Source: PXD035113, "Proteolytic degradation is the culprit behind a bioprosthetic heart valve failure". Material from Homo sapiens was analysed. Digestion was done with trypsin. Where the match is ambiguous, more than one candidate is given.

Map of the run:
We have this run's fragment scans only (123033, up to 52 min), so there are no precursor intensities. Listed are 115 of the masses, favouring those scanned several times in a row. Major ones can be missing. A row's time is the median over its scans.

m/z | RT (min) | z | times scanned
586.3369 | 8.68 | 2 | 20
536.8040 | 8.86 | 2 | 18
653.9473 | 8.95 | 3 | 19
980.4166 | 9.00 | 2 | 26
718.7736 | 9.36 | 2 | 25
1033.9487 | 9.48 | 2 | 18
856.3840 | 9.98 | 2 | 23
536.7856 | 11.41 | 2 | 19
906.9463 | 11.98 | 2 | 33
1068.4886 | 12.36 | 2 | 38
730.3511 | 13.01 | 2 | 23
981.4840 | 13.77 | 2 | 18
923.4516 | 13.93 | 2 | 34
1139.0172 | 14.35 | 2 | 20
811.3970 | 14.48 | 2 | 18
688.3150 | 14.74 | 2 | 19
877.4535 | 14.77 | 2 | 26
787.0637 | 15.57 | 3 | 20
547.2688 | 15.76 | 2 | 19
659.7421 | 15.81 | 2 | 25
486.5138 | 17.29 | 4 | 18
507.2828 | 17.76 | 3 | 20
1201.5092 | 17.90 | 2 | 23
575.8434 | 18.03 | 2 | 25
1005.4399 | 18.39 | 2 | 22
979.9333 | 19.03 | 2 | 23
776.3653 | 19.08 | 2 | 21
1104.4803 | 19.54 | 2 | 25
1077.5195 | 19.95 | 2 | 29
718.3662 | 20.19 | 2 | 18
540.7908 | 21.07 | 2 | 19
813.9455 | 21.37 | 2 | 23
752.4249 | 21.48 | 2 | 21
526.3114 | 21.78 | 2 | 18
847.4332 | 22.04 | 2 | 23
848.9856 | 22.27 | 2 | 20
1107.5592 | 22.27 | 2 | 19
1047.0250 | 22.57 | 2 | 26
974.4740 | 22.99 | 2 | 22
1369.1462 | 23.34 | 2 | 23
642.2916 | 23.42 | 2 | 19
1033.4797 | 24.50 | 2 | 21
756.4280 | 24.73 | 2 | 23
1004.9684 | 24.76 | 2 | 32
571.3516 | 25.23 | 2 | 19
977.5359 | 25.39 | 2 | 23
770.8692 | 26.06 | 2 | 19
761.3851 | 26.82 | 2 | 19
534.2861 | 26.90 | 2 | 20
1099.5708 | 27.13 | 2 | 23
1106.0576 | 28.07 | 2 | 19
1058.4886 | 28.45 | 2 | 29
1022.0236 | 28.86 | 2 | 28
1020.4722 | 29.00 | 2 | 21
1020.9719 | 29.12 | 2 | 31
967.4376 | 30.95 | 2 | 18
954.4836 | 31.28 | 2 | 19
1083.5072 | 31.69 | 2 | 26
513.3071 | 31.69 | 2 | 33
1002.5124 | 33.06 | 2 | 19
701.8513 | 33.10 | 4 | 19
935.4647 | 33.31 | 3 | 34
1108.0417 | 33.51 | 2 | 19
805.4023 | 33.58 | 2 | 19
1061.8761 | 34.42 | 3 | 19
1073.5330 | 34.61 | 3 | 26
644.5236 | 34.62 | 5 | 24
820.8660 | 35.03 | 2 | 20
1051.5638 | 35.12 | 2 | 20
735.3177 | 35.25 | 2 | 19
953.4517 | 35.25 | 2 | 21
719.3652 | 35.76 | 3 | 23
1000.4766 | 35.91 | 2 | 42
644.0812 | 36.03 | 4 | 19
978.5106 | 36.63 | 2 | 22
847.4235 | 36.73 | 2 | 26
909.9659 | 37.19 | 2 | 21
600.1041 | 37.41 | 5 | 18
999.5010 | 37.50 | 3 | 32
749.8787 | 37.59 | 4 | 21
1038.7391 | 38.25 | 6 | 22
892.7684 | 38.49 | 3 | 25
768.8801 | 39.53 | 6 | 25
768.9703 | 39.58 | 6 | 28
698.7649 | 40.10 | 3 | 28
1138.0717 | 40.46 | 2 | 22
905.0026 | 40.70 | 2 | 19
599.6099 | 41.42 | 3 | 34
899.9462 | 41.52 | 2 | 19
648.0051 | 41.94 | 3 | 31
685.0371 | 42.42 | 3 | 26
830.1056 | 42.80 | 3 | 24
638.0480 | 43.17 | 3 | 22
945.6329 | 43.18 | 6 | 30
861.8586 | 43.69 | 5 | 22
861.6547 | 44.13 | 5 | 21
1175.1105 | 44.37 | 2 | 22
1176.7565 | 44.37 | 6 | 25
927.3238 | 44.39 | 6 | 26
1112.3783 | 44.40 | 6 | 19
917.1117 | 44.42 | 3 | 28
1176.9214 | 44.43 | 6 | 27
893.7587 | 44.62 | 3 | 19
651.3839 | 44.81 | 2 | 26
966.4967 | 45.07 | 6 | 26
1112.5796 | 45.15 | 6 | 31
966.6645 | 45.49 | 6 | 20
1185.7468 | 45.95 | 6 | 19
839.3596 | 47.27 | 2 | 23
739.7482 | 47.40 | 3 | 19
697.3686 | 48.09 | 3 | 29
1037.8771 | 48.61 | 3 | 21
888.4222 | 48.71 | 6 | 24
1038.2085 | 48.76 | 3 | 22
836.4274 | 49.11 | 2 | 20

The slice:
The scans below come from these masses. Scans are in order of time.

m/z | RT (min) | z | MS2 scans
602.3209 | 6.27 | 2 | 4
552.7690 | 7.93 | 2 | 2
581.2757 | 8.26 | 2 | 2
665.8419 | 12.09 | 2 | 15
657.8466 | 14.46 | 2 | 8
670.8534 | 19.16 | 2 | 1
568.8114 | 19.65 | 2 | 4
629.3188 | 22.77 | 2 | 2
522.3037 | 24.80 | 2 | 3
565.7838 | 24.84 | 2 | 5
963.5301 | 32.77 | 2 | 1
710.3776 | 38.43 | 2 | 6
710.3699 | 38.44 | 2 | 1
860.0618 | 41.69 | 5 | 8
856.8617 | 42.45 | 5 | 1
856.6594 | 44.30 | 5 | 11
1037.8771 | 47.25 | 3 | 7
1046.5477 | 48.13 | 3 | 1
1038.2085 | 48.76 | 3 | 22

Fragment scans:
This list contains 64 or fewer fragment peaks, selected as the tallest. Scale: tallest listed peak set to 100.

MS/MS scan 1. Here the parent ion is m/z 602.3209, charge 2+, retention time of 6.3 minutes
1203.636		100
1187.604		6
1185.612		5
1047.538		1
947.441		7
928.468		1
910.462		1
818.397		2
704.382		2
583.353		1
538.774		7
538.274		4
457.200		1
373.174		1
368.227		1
Possible sequences:
1) KKEDALNETR | probable
Peak identities:
m/z 1203.636: parent
m/z 947.441: y8
m/z 538.274: y9++
m/z 818.397: y7
m/z 928.468: b8
m/z 368.227: b3-H2O
m/z 910.462: b8-H2O

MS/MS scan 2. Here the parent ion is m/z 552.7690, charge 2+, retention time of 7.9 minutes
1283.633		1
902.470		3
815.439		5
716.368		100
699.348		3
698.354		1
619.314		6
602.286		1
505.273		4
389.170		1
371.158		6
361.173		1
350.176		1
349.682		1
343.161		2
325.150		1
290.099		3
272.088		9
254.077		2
Possible sequences:
1) DSSVPNTGTAR | confident
Peak identities:
m/z 716.368: y7
m/z 272.088: b3-H2O
m/z 371.158: b4-H2O
m/z 619.314: y6
m/z 815.439: y8
m/z 505.273: y5
m/z 902.470: y9
m/z 699.348: y7-NH3
m/z 290.099: b3
m/z 350.176: y7-NH3++
m/z 389.170: b4
m/z 349.682: y7-H2O++
m/z 361.173: a4
m/z 698.354: y7-H2O
m/z 602.286: y6-NH3

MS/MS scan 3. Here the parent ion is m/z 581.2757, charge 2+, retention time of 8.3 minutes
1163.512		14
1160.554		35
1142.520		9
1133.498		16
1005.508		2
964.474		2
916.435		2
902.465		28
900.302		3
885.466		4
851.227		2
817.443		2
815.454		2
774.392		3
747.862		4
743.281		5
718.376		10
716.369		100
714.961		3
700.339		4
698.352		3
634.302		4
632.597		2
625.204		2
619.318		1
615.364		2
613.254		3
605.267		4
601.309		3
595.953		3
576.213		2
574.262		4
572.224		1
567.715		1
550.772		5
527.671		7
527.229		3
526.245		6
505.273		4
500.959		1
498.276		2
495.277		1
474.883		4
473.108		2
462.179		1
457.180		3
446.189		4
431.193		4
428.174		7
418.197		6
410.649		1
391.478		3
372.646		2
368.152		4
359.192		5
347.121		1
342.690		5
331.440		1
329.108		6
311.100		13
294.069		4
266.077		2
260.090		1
Possible sequences:
1) (+57.02)-DSSVPNTGTAR | unlikely
2) D(+57.02)SSVPNTGTAR | unlikely
Peak identities (top candidate):
m/z 716.369: y7
m/z 902.465: y9
m/z 428.174: b4-H2O
m/z 329.108: b3-H2O
m/z 418.197: a4
m/z 446.189: b4
m/z 505.273: y5
m/z 601.309: y6-H2O
m/z 698.352: y7-H2O
m/z 619.318: y6
m/z 347.121: b3
m/z 260.090: b2

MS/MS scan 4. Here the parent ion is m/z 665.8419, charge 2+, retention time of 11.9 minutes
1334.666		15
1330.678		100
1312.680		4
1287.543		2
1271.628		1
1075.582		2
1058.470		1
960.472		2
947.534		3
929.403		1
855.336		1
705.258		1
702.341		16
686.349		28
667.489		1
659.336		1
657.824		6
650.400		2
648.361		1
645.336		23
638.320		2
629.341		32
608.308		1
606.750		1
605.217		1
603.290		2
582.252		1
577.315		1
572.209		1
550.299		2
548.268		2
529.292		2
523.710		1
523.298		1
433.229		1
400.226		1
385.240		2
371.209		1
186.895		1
Possible sequences: no confident match

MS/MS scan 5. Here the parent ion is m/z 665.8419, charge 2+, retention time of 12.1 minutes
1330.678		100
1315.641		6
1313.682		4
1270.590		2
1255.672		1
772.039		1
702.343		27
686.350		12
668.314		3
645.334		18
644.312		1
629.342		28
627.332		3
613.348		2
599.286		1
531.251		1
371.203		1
Possible sequences:
1) RVDTVDPP(+15.99)YPR | unlikely
2) RVDTVDPPYP(+15.99)R | unlikely
3) RVDTVDP(+15.99)PYPR | unlikely
Peak identities (top candidate):
m/z 1330.678: parent
m/z 645.334: y5
m/z 686.350: b6
m/z 371.203: b3
m/z 531.251: y4-NH3

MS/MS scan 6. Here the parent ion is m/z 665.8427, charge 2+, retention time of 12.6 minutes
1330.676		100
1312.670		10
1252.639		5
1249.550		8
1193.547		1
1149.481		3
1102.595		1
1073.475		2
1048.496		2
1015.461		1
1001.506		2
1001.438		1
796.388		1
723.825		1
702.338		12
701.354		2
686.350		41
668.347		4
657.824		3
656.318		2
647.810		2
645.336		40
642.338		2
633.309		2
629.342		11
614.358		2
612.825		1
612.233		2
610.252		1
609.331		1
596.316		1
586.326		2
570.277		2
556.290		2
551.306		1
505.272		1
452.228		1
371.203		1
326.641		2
Possible sequences: unknown

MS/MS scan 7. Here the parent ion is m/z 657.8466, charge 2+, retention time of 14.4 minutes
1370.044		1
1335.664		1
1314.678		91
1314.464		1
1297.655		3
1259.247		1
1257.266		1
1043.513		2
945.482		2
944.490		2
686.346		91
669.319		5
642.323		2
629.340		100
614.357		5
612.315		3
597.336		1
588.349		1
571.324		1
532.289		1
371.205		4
Possible sequences:
1) RVDTVDPPYPR | confident
Peak identities:
m/z 629.340: y5
m/z 1314.678: parent
m/z 686.346: b6
m/z 669.319: b6-NH3
m/z 371.205: b3
m/z 612.315: y5-NH3
m/z 944.490: y8
m/z 1043.513: b9
m/z 571.324: b5
m/z 532.289: y4

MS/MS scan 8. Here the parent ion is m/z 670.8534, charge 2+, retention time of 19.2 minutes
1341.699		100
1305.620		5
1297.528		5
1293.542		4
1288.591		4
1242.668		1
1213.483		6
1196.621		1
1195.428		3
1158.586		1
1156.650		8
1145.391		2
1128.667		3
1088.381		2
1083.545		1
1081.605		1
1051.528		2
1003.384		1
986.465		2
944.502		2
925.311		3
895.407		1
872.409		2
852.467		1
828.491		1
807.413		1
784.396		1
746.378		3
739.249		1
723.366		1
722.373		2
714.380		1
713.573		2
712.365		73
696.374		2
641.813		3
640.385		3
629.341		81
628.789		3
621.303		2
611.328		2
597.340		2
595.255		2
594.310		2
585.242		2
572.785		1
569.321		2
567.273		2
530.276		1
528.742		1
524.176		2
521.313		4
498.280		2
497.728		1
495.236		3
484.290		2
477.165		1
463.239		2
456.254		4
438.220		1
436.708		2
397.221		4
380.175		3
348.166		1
Possible sequences: no confident match

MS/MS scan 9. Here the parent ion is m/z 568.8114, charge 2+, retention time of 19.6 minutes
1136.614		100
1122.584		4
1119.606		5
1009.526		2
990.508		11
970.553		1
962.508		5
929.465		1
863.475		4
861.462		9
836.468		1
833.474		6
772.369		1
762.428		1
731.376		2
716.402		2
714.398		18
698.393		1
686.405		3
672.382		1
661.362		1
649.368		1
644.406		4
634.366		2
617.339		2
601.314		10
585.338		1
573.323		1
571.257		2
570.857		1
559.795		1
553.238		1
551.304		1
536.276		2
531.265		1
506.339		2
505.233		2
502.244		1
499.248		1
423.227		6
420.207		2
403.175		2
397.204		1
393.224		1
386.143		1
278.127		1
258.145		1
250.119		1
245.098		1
Possible sequences:
1) MRDVVLFEK | confident
Peak identities:
m/z 1136.614: parent
m/z 714.398: b6
m/z 990.508: b8
m/z 601.314: b5
m/z 861.462: b7
m/z 833.474: a7
m/z 423.227: y3
m/z 962.508: a8
m/z 686.405: a6
m/z 403.175: b3
m/z 258.145: y2-H2O
m/z 502.244: b4

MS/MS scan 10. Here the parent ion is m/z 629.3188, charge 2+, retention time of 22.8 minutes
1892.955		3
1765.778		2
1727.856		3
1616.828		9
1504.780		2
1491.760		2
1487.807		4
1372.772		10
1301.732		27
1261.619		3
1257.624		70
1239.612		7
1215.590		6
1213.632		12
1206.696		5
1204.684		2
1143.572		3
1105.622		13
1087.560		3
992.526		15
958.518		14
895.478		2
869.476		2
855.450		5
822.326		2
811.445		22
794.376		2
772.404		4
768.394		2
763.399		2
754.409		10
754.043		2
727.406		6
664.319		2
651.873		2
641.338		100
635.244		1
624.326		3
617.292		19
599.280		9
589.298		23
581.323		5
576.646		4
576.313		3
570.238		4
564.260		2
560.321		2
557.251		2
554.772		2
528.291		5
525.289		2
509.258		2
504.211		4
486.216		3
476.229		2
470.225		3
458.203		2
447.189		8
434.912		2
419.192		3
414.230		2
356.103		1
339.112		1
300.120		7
Possible sequences: unidentified

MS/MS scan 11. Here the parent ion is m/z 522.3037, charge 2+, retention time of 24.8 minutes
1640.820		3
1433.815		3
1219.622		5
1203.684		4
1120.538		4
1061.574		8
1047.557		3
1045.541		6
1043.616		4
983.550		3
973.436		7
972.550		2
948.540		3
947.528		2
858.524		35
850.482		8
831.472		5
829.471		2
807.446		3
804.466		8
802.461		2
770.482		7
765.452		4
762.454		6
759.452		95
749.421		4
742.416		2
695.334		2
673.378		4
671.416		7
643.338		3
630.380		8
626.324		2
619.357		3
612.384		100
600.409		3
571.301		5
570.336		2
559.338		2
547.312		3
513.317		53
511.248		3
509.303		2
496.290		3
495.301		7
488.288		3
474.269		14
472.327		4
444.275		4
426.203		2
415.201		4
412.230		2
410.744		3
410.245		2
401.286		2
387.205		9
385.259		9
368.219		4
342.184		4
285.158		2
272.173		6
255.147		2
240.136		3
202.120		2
Possible sequences:
1) ANVFVQLPR | confident
Peak identities:
m/z 612.384: y5
m/z 759.452: y6
m/z 513.317: y4
m/z 858.524: y7
m/z 385.259: y3
m/z 272.173: y2
m/z 415.201: b4-NH3
m/z 496.290: y4-NH3
m/z 488.288: FVQL internal
m/z 972.550: y8
m/z 285.158: b3
m/z 742.416: y6-NH3
m/z 255.147: y2-NH3

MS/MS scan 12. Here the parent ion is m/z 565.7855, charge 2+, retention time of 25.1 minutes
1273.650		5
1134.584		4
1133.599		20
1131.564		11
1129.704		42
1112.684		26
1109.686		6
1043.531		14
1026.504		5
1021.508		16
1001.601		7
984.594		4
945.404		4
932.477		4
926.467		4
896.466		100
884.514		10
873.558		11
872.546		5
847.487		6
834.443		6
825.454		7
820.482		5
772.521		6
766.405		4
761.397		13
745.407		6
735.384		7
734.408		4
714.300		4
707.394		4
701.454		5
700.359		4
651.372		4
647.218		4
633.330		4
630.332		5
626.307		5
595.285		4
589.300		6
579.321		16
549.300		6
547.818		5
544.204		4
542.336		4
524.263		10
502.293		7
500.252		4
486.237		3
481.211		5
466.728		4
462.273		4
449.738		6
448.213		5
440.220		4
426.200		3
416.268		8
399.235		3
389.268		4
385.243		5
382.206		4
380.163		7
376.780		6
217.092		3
Possible sequences:
1) SFYT(-18.01)AYLQR | probable
Peak identities:
m/z 896.466: y7
m/z 579.321: y4
m/z 1043.531: y8
m/z 416.268: y3
m/z 380.163: b3-H2O
m/z 481.211: b4
m/z 1026.504: y8-NH3
m/z 440.220: y7-NH3++
m/z 633.330: y5-NH3
m/z 399.235: y3-NH3

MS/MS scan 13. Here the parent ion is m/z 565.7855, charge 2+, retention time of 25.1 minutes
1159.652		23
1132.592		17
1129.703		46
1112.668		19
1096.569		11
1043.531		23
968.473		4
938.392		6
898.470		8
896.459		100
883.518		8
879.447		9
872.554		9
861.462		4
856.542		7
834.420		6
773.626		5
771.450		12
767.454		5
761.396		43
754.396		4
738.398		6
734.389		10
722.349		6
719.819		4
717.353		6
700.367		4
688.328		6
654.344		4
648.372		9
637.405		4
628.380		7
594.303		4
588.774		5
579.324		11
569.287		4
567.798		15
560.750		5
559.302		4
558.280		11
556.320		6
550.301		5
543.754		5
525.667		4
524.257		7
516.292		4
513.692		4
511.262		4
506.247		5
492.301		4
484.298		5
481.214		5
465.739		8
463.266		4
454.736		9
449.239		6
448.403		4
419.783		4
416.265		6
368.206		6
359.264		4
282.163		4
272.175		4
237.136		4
The same precursor as scan 12 and at about the same time. Recurring here: scan 12's b4, y3, y4, y7 and y8.
Possible sequences:
1) SFYT(-18.01)AYLQR | likely
Peak identities:
m/z 896.459: y7
m/z 1043.531: y8
m/z 579.324: y4
m/z 879.447: y7-NH3
m/z 416.265: y3
m/z 481.214: b4

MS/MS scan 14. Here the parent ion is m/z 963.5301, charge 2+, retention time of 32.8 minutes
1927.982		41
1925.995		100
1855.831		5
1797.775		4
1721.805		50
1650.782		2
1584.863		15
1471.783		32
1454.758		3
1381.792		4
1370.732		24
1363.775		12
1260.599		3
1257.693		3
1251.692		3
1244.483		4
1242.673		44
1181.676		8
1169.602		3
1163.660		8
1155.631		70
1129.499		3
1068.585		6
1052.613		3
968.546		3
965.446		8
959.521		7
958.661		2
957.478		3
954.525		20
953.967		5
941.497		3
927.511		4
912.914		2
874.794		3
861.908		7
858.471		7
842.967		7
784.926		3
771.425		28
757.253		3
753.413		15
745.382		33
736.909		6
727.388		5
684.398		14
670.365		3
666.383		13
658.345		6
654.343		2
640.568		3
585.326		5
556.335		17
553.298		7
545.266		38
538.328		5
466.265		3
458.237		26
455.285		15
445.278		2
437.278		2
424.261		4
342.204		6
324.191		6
Possible sequences:
1) QGRLRPTVC(+57.02)GVEELRR | possible
Peak identities:
m/z 1471.783: y12
m/z 954.525: parent-H2O++
m/z 1584.863: y13
m/z 858.471: y7
m/z 1068.585: b9
m/z 658.345: y11++
m/z 727.388: y12-H2O++
m/z 1454.758: y12-NH3

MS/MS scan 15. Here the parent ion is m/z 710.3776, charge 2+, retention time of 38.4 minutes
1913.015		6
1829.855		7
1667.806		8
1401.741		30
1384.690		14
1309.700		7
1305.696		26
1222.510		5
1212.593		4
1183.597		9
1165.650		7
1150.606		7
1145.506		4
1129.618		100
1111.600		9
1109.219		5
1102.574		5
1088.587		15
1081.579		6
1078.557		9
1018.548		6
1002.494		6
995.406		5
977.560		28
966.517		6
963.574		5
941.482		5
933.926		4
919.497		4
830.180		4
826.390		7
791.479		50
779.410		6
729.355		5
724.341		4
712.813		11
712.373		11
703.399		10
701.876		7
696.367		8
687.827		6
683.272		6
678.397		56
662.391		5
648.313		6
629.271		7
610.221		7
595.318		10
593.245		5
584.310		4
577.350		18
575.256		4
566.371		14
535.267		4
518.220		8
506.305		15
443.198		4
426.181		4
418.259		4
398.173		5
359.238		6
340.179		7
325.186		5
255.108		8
Possible sequences:
1) GGS(-18.01)ASTWLTAFALR | possible
2) GGSAST(-18.01)WLTAFALR | unlikely
3) GGSAS(-18.01)TWLTAFALR | unlikely
Peak identities (top candidate):
m/z 678.397: y6
m/z 791.479: y7
m/z 977.560: y8
m/z 1305.696: y12
m/z 577.350: y5
m/z 506.305: y4
m/z 255.108: b4
m/z 1165.650: y10
m/z 629.271: b7
m/z 359.238: y3
m/z 724.341: b8-H2O

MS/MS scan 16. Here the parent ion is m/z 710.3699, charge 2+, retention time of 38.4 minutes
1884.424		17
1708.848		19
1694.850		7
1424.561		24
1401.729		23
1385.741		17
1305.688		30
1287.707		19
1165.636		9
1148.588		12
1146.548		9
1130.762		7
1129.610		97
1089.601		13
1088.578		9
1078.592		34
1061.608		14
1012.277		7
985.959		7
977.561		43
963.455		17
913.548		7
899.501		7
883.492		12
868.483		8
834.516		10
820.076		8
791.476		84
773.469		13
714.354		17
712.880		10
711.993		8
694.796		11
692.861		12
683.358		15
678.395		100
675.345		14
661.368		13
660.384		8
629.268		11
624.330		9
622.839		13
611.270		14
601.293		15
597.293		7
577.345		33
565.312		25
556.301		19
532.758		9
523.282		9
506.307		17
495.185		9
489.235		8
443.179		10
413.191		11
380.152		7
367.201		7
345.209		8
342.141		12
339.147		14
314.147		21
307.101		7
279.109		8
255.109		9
Possible sequences:
1) GGS(-18.01)ASTWLTAFALR | likely
2) GGSAS(-18.01)TWLTAFALR | unlikely
Peak identities (top candidate):
m/z 678.395: y6
m/z 791.476: y7
m/z 977.561: y8
m/z 577.345: y5
m/z 1305.688: y12
m/z 314.147: a5
m/z 506.307: y4
m/z 773.469: y7-H2O
m/z 661.368: y6-NH3
m/z 342.141: b5
m/z 629.268: b7
m/z 255.109: b4
m/z 1165.636: y10
m/z 660.384: y6-H2O

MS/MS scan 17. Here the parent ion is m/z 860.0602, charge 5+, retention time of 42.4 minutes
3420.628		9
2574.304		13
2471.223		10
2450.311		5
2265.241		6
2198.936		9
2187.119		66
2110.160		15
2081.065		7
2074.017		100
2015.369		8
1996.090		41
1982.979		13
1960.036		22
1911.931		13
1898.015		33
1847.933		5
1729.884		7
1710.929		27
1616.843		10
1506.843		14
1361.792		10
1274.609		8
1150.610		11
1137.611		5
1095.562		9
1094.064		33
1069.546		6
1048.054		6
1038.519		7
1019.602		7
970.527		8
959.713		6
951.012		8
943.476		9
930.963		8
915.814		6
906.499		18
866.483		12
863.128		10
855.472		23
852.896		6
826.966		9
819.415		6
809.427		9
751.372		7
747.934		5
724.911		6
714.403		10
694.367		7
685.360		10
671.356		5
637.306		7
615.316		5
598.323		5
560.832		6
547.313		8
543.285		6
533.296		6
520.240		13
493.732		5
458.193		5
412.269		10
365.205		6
Possible sequences:
1) M(+15.99)TDKNFLGRPVEVLLNDDLIVSTGFGSGLATVHVTTVVHK | probable
Peak identities:
m/z 2074.017: b18
m/z 2187.119: b19
m/z 1898.015: y19
m/z 1094.064: b19++
m/z 855.472: y17++
m/z 2110.160: y21
m/z 1150.610: b20++
m/z 1616.843: b14
m/z 863.128: b23+++
m/z 1361.792: y13
m/z 826.966: y16++
m/z 1019.602: y9
m/z 560.832: y10++
m/z 724.911: y14++

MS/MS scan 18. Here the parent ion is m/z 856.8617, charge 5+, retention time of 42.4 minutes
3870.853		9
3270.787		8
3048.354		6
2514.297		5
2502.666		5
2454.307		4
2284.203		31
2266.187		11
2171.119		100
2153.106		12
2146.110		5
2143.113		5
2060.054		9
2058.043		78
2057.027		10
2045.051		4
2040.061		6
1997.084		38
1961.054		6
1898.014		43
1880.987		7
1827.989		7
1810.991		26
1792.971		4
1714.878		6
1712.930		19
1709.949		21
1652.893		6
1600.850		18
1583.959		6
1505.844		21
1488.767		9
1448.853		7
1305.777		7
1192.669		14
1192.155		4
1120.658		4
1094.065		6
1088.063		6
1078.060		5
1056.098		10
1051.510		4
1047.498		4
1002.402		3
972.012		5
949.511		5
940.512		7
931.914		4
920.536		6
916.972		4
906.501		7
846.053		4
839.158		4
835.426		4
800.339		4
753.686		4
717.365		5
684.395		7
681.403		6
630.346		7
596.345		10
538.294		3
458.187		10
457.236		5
Compared with scan 17, this peptide measures about 15.99 Da lighter. Shared peaks include that scan's y19. Shifted by that mass: scan 17's b14 to 1600.850, b18 to 2058.043, b19 to 2171.119.
Possible sequences:
1) MTDKNFLGRPVEVLLNDDLIVSTGFGSGLATVHVTTVVHK | probable
Peak identities:
m/z 2171.119: b19
m/z 2058.043: b18
m/z 1898.014: y19
m/z 1997.084: y20
m/z 2284.203: b20
m/z 1810.991: y18
m/z 1505.844: y15
m/z 1709.949: y17
m/z 1600.850: b14
m/z 2153.106: b19-H2O
m/z 2266.187: b20-H2O
m/z 458.187: LNDD internal
m/z 596.345: y11++
m/z 1488.767: b28++
m/z 940.512: y19-H2O++
m/z 1827.989: b16
m/z 684.395: y6
m/z 1880.987: y19-NH3
m/z 681.403: y13++
m/z 1652.893: y16
m/z 2040.061: b18-H2O
m/z 920.536: y8
m/z 949.511: y19++
m/z 972.012: b17++
m/z 1792.971: y18-H2O
m/z 1120.658: y10
m/z 1192.155: b21++

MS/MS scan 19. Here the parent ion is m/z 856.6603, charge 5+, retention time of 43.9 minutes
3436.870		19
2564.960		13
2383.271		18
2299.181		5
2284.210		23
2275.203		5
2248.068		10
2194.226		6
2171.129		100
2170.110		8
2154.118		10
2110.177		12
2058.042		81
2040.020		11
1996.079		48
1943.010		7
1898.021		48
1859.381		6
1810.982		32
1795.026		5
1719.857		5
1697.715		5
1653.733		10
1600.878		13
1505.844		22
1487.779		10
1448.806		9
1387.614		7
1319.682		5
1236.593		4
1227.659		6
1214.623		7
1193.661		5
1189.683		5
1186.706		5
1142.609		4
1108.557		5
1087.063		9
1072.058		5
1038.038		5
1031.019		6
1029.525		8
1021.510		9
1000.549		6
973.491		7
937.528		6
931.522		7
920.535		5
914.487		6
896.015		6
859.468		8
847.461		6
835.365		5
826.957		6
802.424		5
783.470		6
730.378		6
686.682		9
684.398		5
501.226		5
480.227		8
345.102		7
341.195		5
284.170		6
Possible sequences:
1) M(+15.99)TDKNFLGRPVEVLLN(-17.03)DDLIVSTGFGSGLATVHVTTVVHK | unlikely
2) M(+15.99)TDKN(-17.03)FLGRPVEVLLNDDLIVSTGFGSGLATVHVTTVVHK | unlikely
Peak identities (top candidate):
m/z 2058.042: b39-H2O++
m/z 1898.021: y19
m/z 1810.982: y18
m/z 1505.844: y15
m/z 1600.878: y31++
m/z 2110.177: y21
m/z 1448.806: y14
m/z 2170.110: b19
m/z 973.491: b27+++
m/z 783.470: y7
m/z 284.170: y2
m/z 826.957: y16++
m/z 684.398: y6
m/z 920.535: y8

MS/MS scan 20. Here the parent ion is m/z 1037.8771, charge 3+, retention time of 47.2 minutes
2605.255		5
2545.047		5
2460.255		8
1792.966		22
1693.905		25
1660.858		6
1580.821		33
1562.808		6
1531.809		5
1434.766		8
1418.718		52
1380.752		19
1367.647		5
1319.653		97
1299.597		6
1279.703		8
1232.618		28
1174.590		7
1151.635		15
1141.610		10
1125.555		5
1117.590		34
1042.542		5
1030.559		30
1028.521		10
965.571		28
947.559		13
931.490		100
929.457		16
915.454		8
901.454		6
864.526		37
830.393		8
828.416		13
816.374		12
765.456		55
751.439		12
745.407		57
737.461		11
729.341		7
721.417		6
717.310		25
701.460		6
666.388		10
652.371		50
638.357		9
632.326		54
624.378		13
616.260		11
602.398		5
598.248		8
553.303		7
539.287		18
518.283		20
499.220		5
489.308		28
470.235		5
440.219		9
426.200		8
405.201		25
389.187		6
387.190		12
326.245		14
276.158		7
Possible sequences:
1) LLVYYIVTGEQTAELVSDSVWLNIEEK | confident
Peak identities:
m/z 931.490: y7
m/z 1319.653: y11
m/z 745.407: y6
m/z 765.456: b6
m/z 632.326: y5
m/z 1418.718: y12
m/z 652.371: b5
m/z 864.526: b7
m/z 1117.590: y9
m/z 1580.821: b14
m/z 1030.559: y8
m/z 965.571: b8
m/z 489.308: b4
m/z 1232.618: y10
m/z 1693.905: b15
m/z 405.201: y3
m/z 1792.966: b16
m/z 518.283: y4
m/z 1380.752: b12
m/z 539.287: LVYY internal
m/z 1151.635: b10
m/z 326.245: b3
m/z 947.559: b8-H2O
m/z 624.378: a5
m/z 387.190: y3-H2O
m/z 737.461: a6
m/z 440.219: YYI internal
m/z 1434.766: b13-NH3
m/z 2460.255: y22
m/z 426.200: VYY internal
m/z 1279.703: b11
m/z 276.158: y2
m/z 1562.808: b14-H2O
m/z 1660.858: y14
m/z 1531.809: y13

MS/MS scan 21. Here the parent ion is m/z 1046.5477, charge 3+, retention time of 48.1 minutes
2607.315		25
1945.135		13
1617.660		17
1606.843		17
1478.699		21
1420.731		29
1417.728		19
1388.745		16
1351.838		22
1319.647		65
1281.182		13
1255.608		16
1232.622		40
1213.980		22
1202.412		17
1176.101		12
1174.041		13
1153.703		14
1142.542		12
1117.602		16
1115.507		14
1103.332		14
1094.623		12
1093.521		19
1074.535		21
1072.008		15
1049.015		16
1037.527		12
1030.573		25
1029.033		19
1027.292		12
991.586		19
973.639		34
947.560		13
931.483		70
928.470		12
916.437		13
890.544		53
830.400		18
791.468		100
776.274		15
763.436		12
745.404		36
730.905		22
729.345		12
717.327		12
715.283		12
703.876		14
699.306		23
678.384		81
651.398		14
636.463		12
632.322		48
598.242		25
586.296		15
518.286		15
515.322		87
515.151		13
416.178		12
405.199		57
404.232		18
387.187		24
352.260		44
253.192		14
Against scan 20, this peptide measures about 26.01 Da heavier. The peaks in common include scan 20's y4, y5, y6, y7, y8, y9, y10 and y11. Moved by the same mass: that scan's b3 to 352.260, b4 to 515.322, b5 to 678.384, b6 to 791.468, b7 to 890.544.
Possible sequences:
1) (+26.02)-LLVYYIVTGEQTAELVSDSVWLNIEEK | probable
Peak identities:
m/z 791.468: b6
m/z 515.322: b4
m/z 678.384: b5
m/z 931.483: y7
m/z 1319.647: y11
m/z 405.199: y3
m/z 890.544: b7
m/z 632.322: y5
m/z 352.260: b3
m/z 1232.622: y10
m/z 745.404: y6
m/z 1030.573: y8
m/z 387.187: y3-H2O
m/z 991.586: b8
m/z 1606.843: b14
m/z 1117.602: y9
m/z 1388.745: b12-H2O
m/z 518.286: y4
m/z 253.192: b2
m/z 416.178: TGEQ internal

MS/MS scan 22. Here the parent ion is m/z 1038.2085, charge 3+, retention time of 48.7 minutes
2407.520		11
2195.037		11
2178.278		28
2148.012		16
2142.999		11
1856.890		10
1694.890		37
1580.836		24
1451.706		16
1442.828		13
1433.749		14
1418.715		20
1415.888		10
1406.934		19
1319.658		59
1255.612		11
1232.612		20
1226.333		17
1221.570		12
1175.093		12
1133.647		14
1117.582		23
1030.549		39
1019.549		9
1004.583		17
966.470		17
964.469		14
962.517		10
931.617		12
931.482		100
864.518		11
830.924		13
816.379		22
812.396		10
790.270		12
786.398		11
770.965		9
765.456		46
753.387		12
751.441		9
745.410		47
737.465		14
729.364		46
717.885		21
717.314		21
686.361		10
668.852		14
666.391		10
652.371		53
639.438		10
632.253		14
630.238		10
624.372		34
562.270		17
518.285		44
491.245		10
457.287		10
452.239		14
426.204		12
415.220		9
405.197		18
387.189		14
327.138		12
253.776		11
Possible sequences:
1) LLVYYIVTGEQTAELVSDSVWLNIEEK as its M+1 isotope | probable
Peak identities:
m/z 931.482: y7
m/z 1319.658: y11
m/z 652.371: b5
m/z 745.410: y6
m/z 765.456: b6
m/z 518.285: y4
m/z 1030.549: y8
m/z 624.372: a5
m/z 1580.836: b14
m/z 1117.582: y9
m/z 1418.715: y12
m/z 1232.612: y10
m/z 405.197: y3
m/z 1004.583: b9-H2O
m/z 387.189: y3-H2O
m/z 1433.749: b13-H2O
m/z 830.924: y14++
m/z 426.204: VYY internal
m/z 864.518: b7
m/z 415.220: TAEL internal

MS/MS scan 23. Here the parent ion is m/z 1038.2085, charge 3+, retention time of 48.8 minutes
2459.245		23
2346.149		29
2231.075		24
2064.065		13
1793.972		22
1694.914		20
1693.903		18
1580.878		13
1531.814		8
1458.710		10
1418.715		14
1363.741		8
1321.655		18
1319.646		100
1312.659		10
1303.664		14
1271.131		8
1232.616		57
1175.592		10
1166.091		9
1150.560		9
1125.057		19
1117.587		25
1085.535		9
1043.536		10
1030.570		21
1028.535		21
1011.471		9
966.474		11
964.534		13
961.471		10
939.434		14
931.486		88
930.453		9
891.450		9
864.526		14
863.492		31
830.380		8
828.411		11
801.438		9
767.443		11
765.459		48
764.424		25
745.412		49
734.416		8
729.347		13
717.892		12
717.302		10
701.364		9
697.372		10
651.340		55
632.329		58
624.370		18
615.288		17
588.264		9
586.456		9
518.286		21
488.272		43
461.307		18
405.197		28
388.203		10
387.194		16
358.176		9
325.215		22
Compared with scan 20, this peptide measures about 0.99 Da heavier. Shared peaks include that scan's y6, y7, y8, y9, y10, y11, y12 and y13. Moved by the same mass: scan 20's b15 to 1694.914, b16 to 1793.972.
Possible sequences:
1) LLVYYIVTGEQ(+0.98)TAELVSDSVWLNIEEK | probable
2) LLVYYIVTGEQTAELVSDSVWLNIEEK as its M+1 isotope | unlikely
Peak identities (top candidate):
m/z 1319.646: y11
m/z 931.486: y7
m/z 632.329: y5
m/z 1232.616: y10
m/z 745.412: y6
m/z 765.459: b6
m/z 405.197: y3
m/z 1117.587: y9
m/z 2231.075: y20-H2O
m/z 1793.972: b16
m/z 1030.570: y8
m/z 518.286: y4
m/z 1694.914: b15
m/z 1125.057: y20++
m/z 615.288: y5-NH3
m/z 387.194: y3-H2O
m/z 864.526: b7
m/z 1418.715: y12
m/z 1303.664: y23-H2O++
m/z 1312.659: y23++
m/z 1363.741: b12-H2O
m/z 1531.814: y13

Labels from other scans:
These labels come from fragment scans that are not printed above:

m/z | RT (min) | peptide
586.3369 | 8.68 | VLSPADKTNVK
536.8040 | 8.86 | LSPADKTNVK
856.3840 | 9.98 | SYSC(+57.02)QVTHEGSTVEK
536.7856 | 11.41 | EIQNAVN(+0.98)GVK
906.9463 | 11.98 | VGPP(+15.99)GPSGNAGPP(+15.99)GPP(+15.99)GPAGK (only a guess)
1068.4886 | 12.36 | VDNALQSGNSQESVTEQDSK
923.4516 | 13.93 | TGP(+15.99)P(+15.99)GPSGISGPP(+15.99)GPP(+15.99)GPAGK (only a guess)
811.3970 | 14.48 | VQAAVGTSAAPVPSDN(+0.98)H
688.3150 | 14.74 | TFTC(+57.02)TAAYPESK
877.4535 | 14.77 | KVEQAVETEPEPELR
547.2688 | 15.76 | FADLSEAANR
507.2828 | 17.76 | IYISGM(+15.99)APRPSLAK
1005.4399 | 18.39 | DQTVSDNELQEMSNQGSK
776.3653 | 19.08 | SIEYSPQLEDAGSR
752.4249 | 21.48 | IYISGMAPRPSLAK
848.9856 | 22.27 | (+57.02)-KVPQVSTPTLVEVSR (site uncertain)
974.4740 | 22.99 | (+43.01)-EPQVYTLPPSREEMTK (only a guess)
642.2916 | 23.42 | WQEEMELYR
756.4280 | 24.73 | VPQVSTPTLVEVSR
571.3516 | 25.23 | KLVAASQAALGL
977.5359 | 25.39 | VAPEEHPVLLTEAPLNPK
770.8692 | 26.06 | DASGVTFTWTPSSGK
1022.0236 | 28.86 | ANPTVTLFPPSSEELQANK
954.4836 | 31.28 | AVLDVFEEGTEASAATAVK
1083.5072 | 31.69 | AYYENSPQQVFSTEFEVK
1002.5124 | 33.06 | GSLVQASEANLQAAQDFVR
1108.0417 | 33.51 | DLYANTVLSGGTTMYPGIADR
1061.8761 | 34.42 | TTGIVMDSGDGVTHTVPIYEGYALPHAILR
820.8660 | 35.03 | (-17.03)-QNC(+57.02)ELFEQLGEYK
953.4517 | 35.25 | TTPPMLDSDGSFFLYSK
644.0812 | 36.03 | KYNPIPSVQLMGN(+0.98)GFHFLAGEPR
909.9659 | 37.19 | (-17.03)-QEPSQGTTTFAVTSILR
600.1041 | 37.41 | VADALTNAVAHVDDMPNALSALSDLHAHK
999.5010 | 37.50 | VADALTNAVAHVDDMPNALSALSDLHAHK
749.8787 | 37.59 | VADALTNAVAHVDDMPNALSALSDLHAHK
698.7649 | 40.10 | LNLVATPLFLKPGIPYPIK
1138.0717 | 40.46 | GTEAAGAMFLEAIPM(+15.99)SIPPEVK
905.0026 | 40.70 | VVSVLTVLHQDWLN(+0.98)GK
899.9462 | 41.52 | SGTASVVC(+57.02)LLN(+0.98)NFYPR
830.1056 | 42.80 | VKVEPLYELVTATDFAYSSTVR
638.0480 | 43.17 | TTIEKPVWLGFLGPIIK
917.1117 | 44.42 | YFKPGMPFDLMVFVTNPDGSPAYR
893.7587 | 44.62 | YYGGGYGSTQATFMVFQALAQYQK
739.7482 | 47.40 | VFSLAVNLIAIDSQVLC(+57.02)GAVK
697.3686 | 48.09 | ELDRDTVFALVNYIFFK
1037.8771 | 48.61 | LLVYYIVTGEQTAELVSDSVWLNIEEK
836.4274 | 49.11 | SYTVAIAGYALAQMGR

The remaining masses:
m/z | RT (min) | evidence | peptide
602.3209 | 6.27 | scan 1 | KKEDALNETR
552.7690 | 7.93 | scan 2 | DSSVPNTGTAR
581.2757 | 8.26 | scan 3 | (+57.02)-DSSVPNTGTAR (only a guess)
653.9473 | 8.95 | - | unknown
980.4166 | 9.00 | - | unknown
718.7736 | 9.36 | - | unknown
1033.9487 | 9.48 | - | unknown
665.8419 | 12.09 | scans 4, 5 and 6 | RVDTVDPP(+15.99)YPR (only a guess)
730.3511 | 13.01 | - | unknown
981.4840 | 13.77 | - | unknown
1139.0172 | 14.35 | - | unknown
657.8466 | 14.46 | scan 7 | RVDTVDPPYPR
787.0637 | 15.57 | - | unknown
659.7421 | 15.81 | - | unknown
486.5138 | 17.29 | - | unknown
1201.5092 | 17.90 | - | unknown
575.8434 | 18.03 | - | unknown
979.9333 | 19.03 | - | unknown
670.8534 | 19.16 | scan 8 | unknown
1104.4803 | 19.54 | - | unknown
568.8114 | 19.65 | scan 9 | MRDVVLFEK
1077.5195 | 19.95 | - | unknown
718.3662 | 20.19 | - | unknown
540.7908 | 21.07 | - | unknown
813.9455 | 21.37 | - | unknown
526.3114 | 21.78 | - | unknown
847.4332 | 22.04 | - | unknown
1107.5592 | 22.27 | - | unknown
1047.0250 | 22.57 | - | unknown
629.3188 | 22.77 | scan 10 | unknown
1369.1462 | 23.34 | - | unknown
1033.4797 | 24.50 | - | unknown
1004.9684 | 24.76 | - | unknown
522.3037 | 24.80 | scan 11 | ANVFVQLPR
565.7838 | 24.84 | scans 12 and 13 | SFYT(-18.01)AYLQR
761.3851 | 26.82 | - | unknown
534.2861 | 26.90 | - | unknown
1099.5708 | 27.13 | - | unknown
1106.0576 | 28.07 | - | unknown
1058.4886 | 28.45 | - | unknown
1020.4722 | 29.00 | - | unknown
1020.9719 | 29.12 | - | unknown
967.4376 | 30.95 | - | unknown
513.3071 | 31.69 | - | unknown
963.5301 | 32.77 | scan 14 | QGRLRPTVC(+57.02)GVEELRR (only a guess)
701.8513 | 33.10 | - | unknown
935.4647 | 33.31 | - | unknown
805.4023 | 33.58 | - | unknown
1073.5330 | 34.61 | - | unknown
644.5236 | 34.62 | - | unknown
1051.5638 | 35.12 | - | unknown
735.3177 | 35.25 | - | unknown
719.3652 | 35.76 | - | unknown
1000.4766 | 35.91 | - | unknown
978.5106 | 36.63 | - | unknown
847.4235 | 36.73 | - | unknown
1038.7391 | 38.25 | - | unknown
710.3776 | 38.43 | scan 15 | GGS(-18.01)ASTWLTAFALR (site uncertain)
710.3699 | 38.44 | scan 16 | GGS(-18.01)ASTWLTAFALR (site uncertain)
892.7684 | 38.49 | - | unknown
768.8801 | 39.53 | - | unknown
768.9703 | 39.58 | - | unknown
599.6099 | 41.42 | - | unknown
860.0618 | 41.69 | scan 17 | M(+15.99)TDKNFLGRPVEVLLNDDLIVSTGFGSGLATVHVTTVVHK
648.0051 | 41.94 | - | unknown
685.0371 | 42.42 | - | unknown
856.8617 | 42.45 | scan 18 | MTDKNFLGRPVEVLLNDDLIVSTGFGSGLATVHVTTVVHK
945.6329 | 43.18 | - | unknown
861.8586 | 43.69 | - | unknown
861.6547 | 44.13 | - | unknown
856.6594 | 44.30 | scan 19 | M(+15.99)TDKNFLGRPVEVLLN(-17.03)DDLIVSTGFGSGLATVHVTTVVHK (only a guess)
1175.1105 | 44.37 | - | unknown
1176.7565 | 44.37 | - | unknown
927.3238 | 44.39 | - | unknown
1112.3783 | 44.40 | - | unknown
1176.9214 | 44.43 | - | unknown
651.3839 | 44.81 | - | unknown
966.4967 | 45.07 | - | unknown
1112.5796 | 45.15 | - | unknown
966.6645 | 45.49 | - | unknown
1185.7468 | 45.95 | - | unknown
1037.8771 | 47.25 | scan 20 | LLVYYIVTGEQTAELVSDSVWLNIEEK
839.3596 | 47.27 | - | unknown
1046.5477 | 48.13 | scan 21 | (+26.02)-LLVYYIVTGEQTAELVSDSVWLNIEEK
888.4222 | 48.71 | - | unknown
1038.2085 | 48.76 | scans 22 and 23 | LLVYYIVTGEQTAELVSDSVWLNIEEK as its M+1 isotope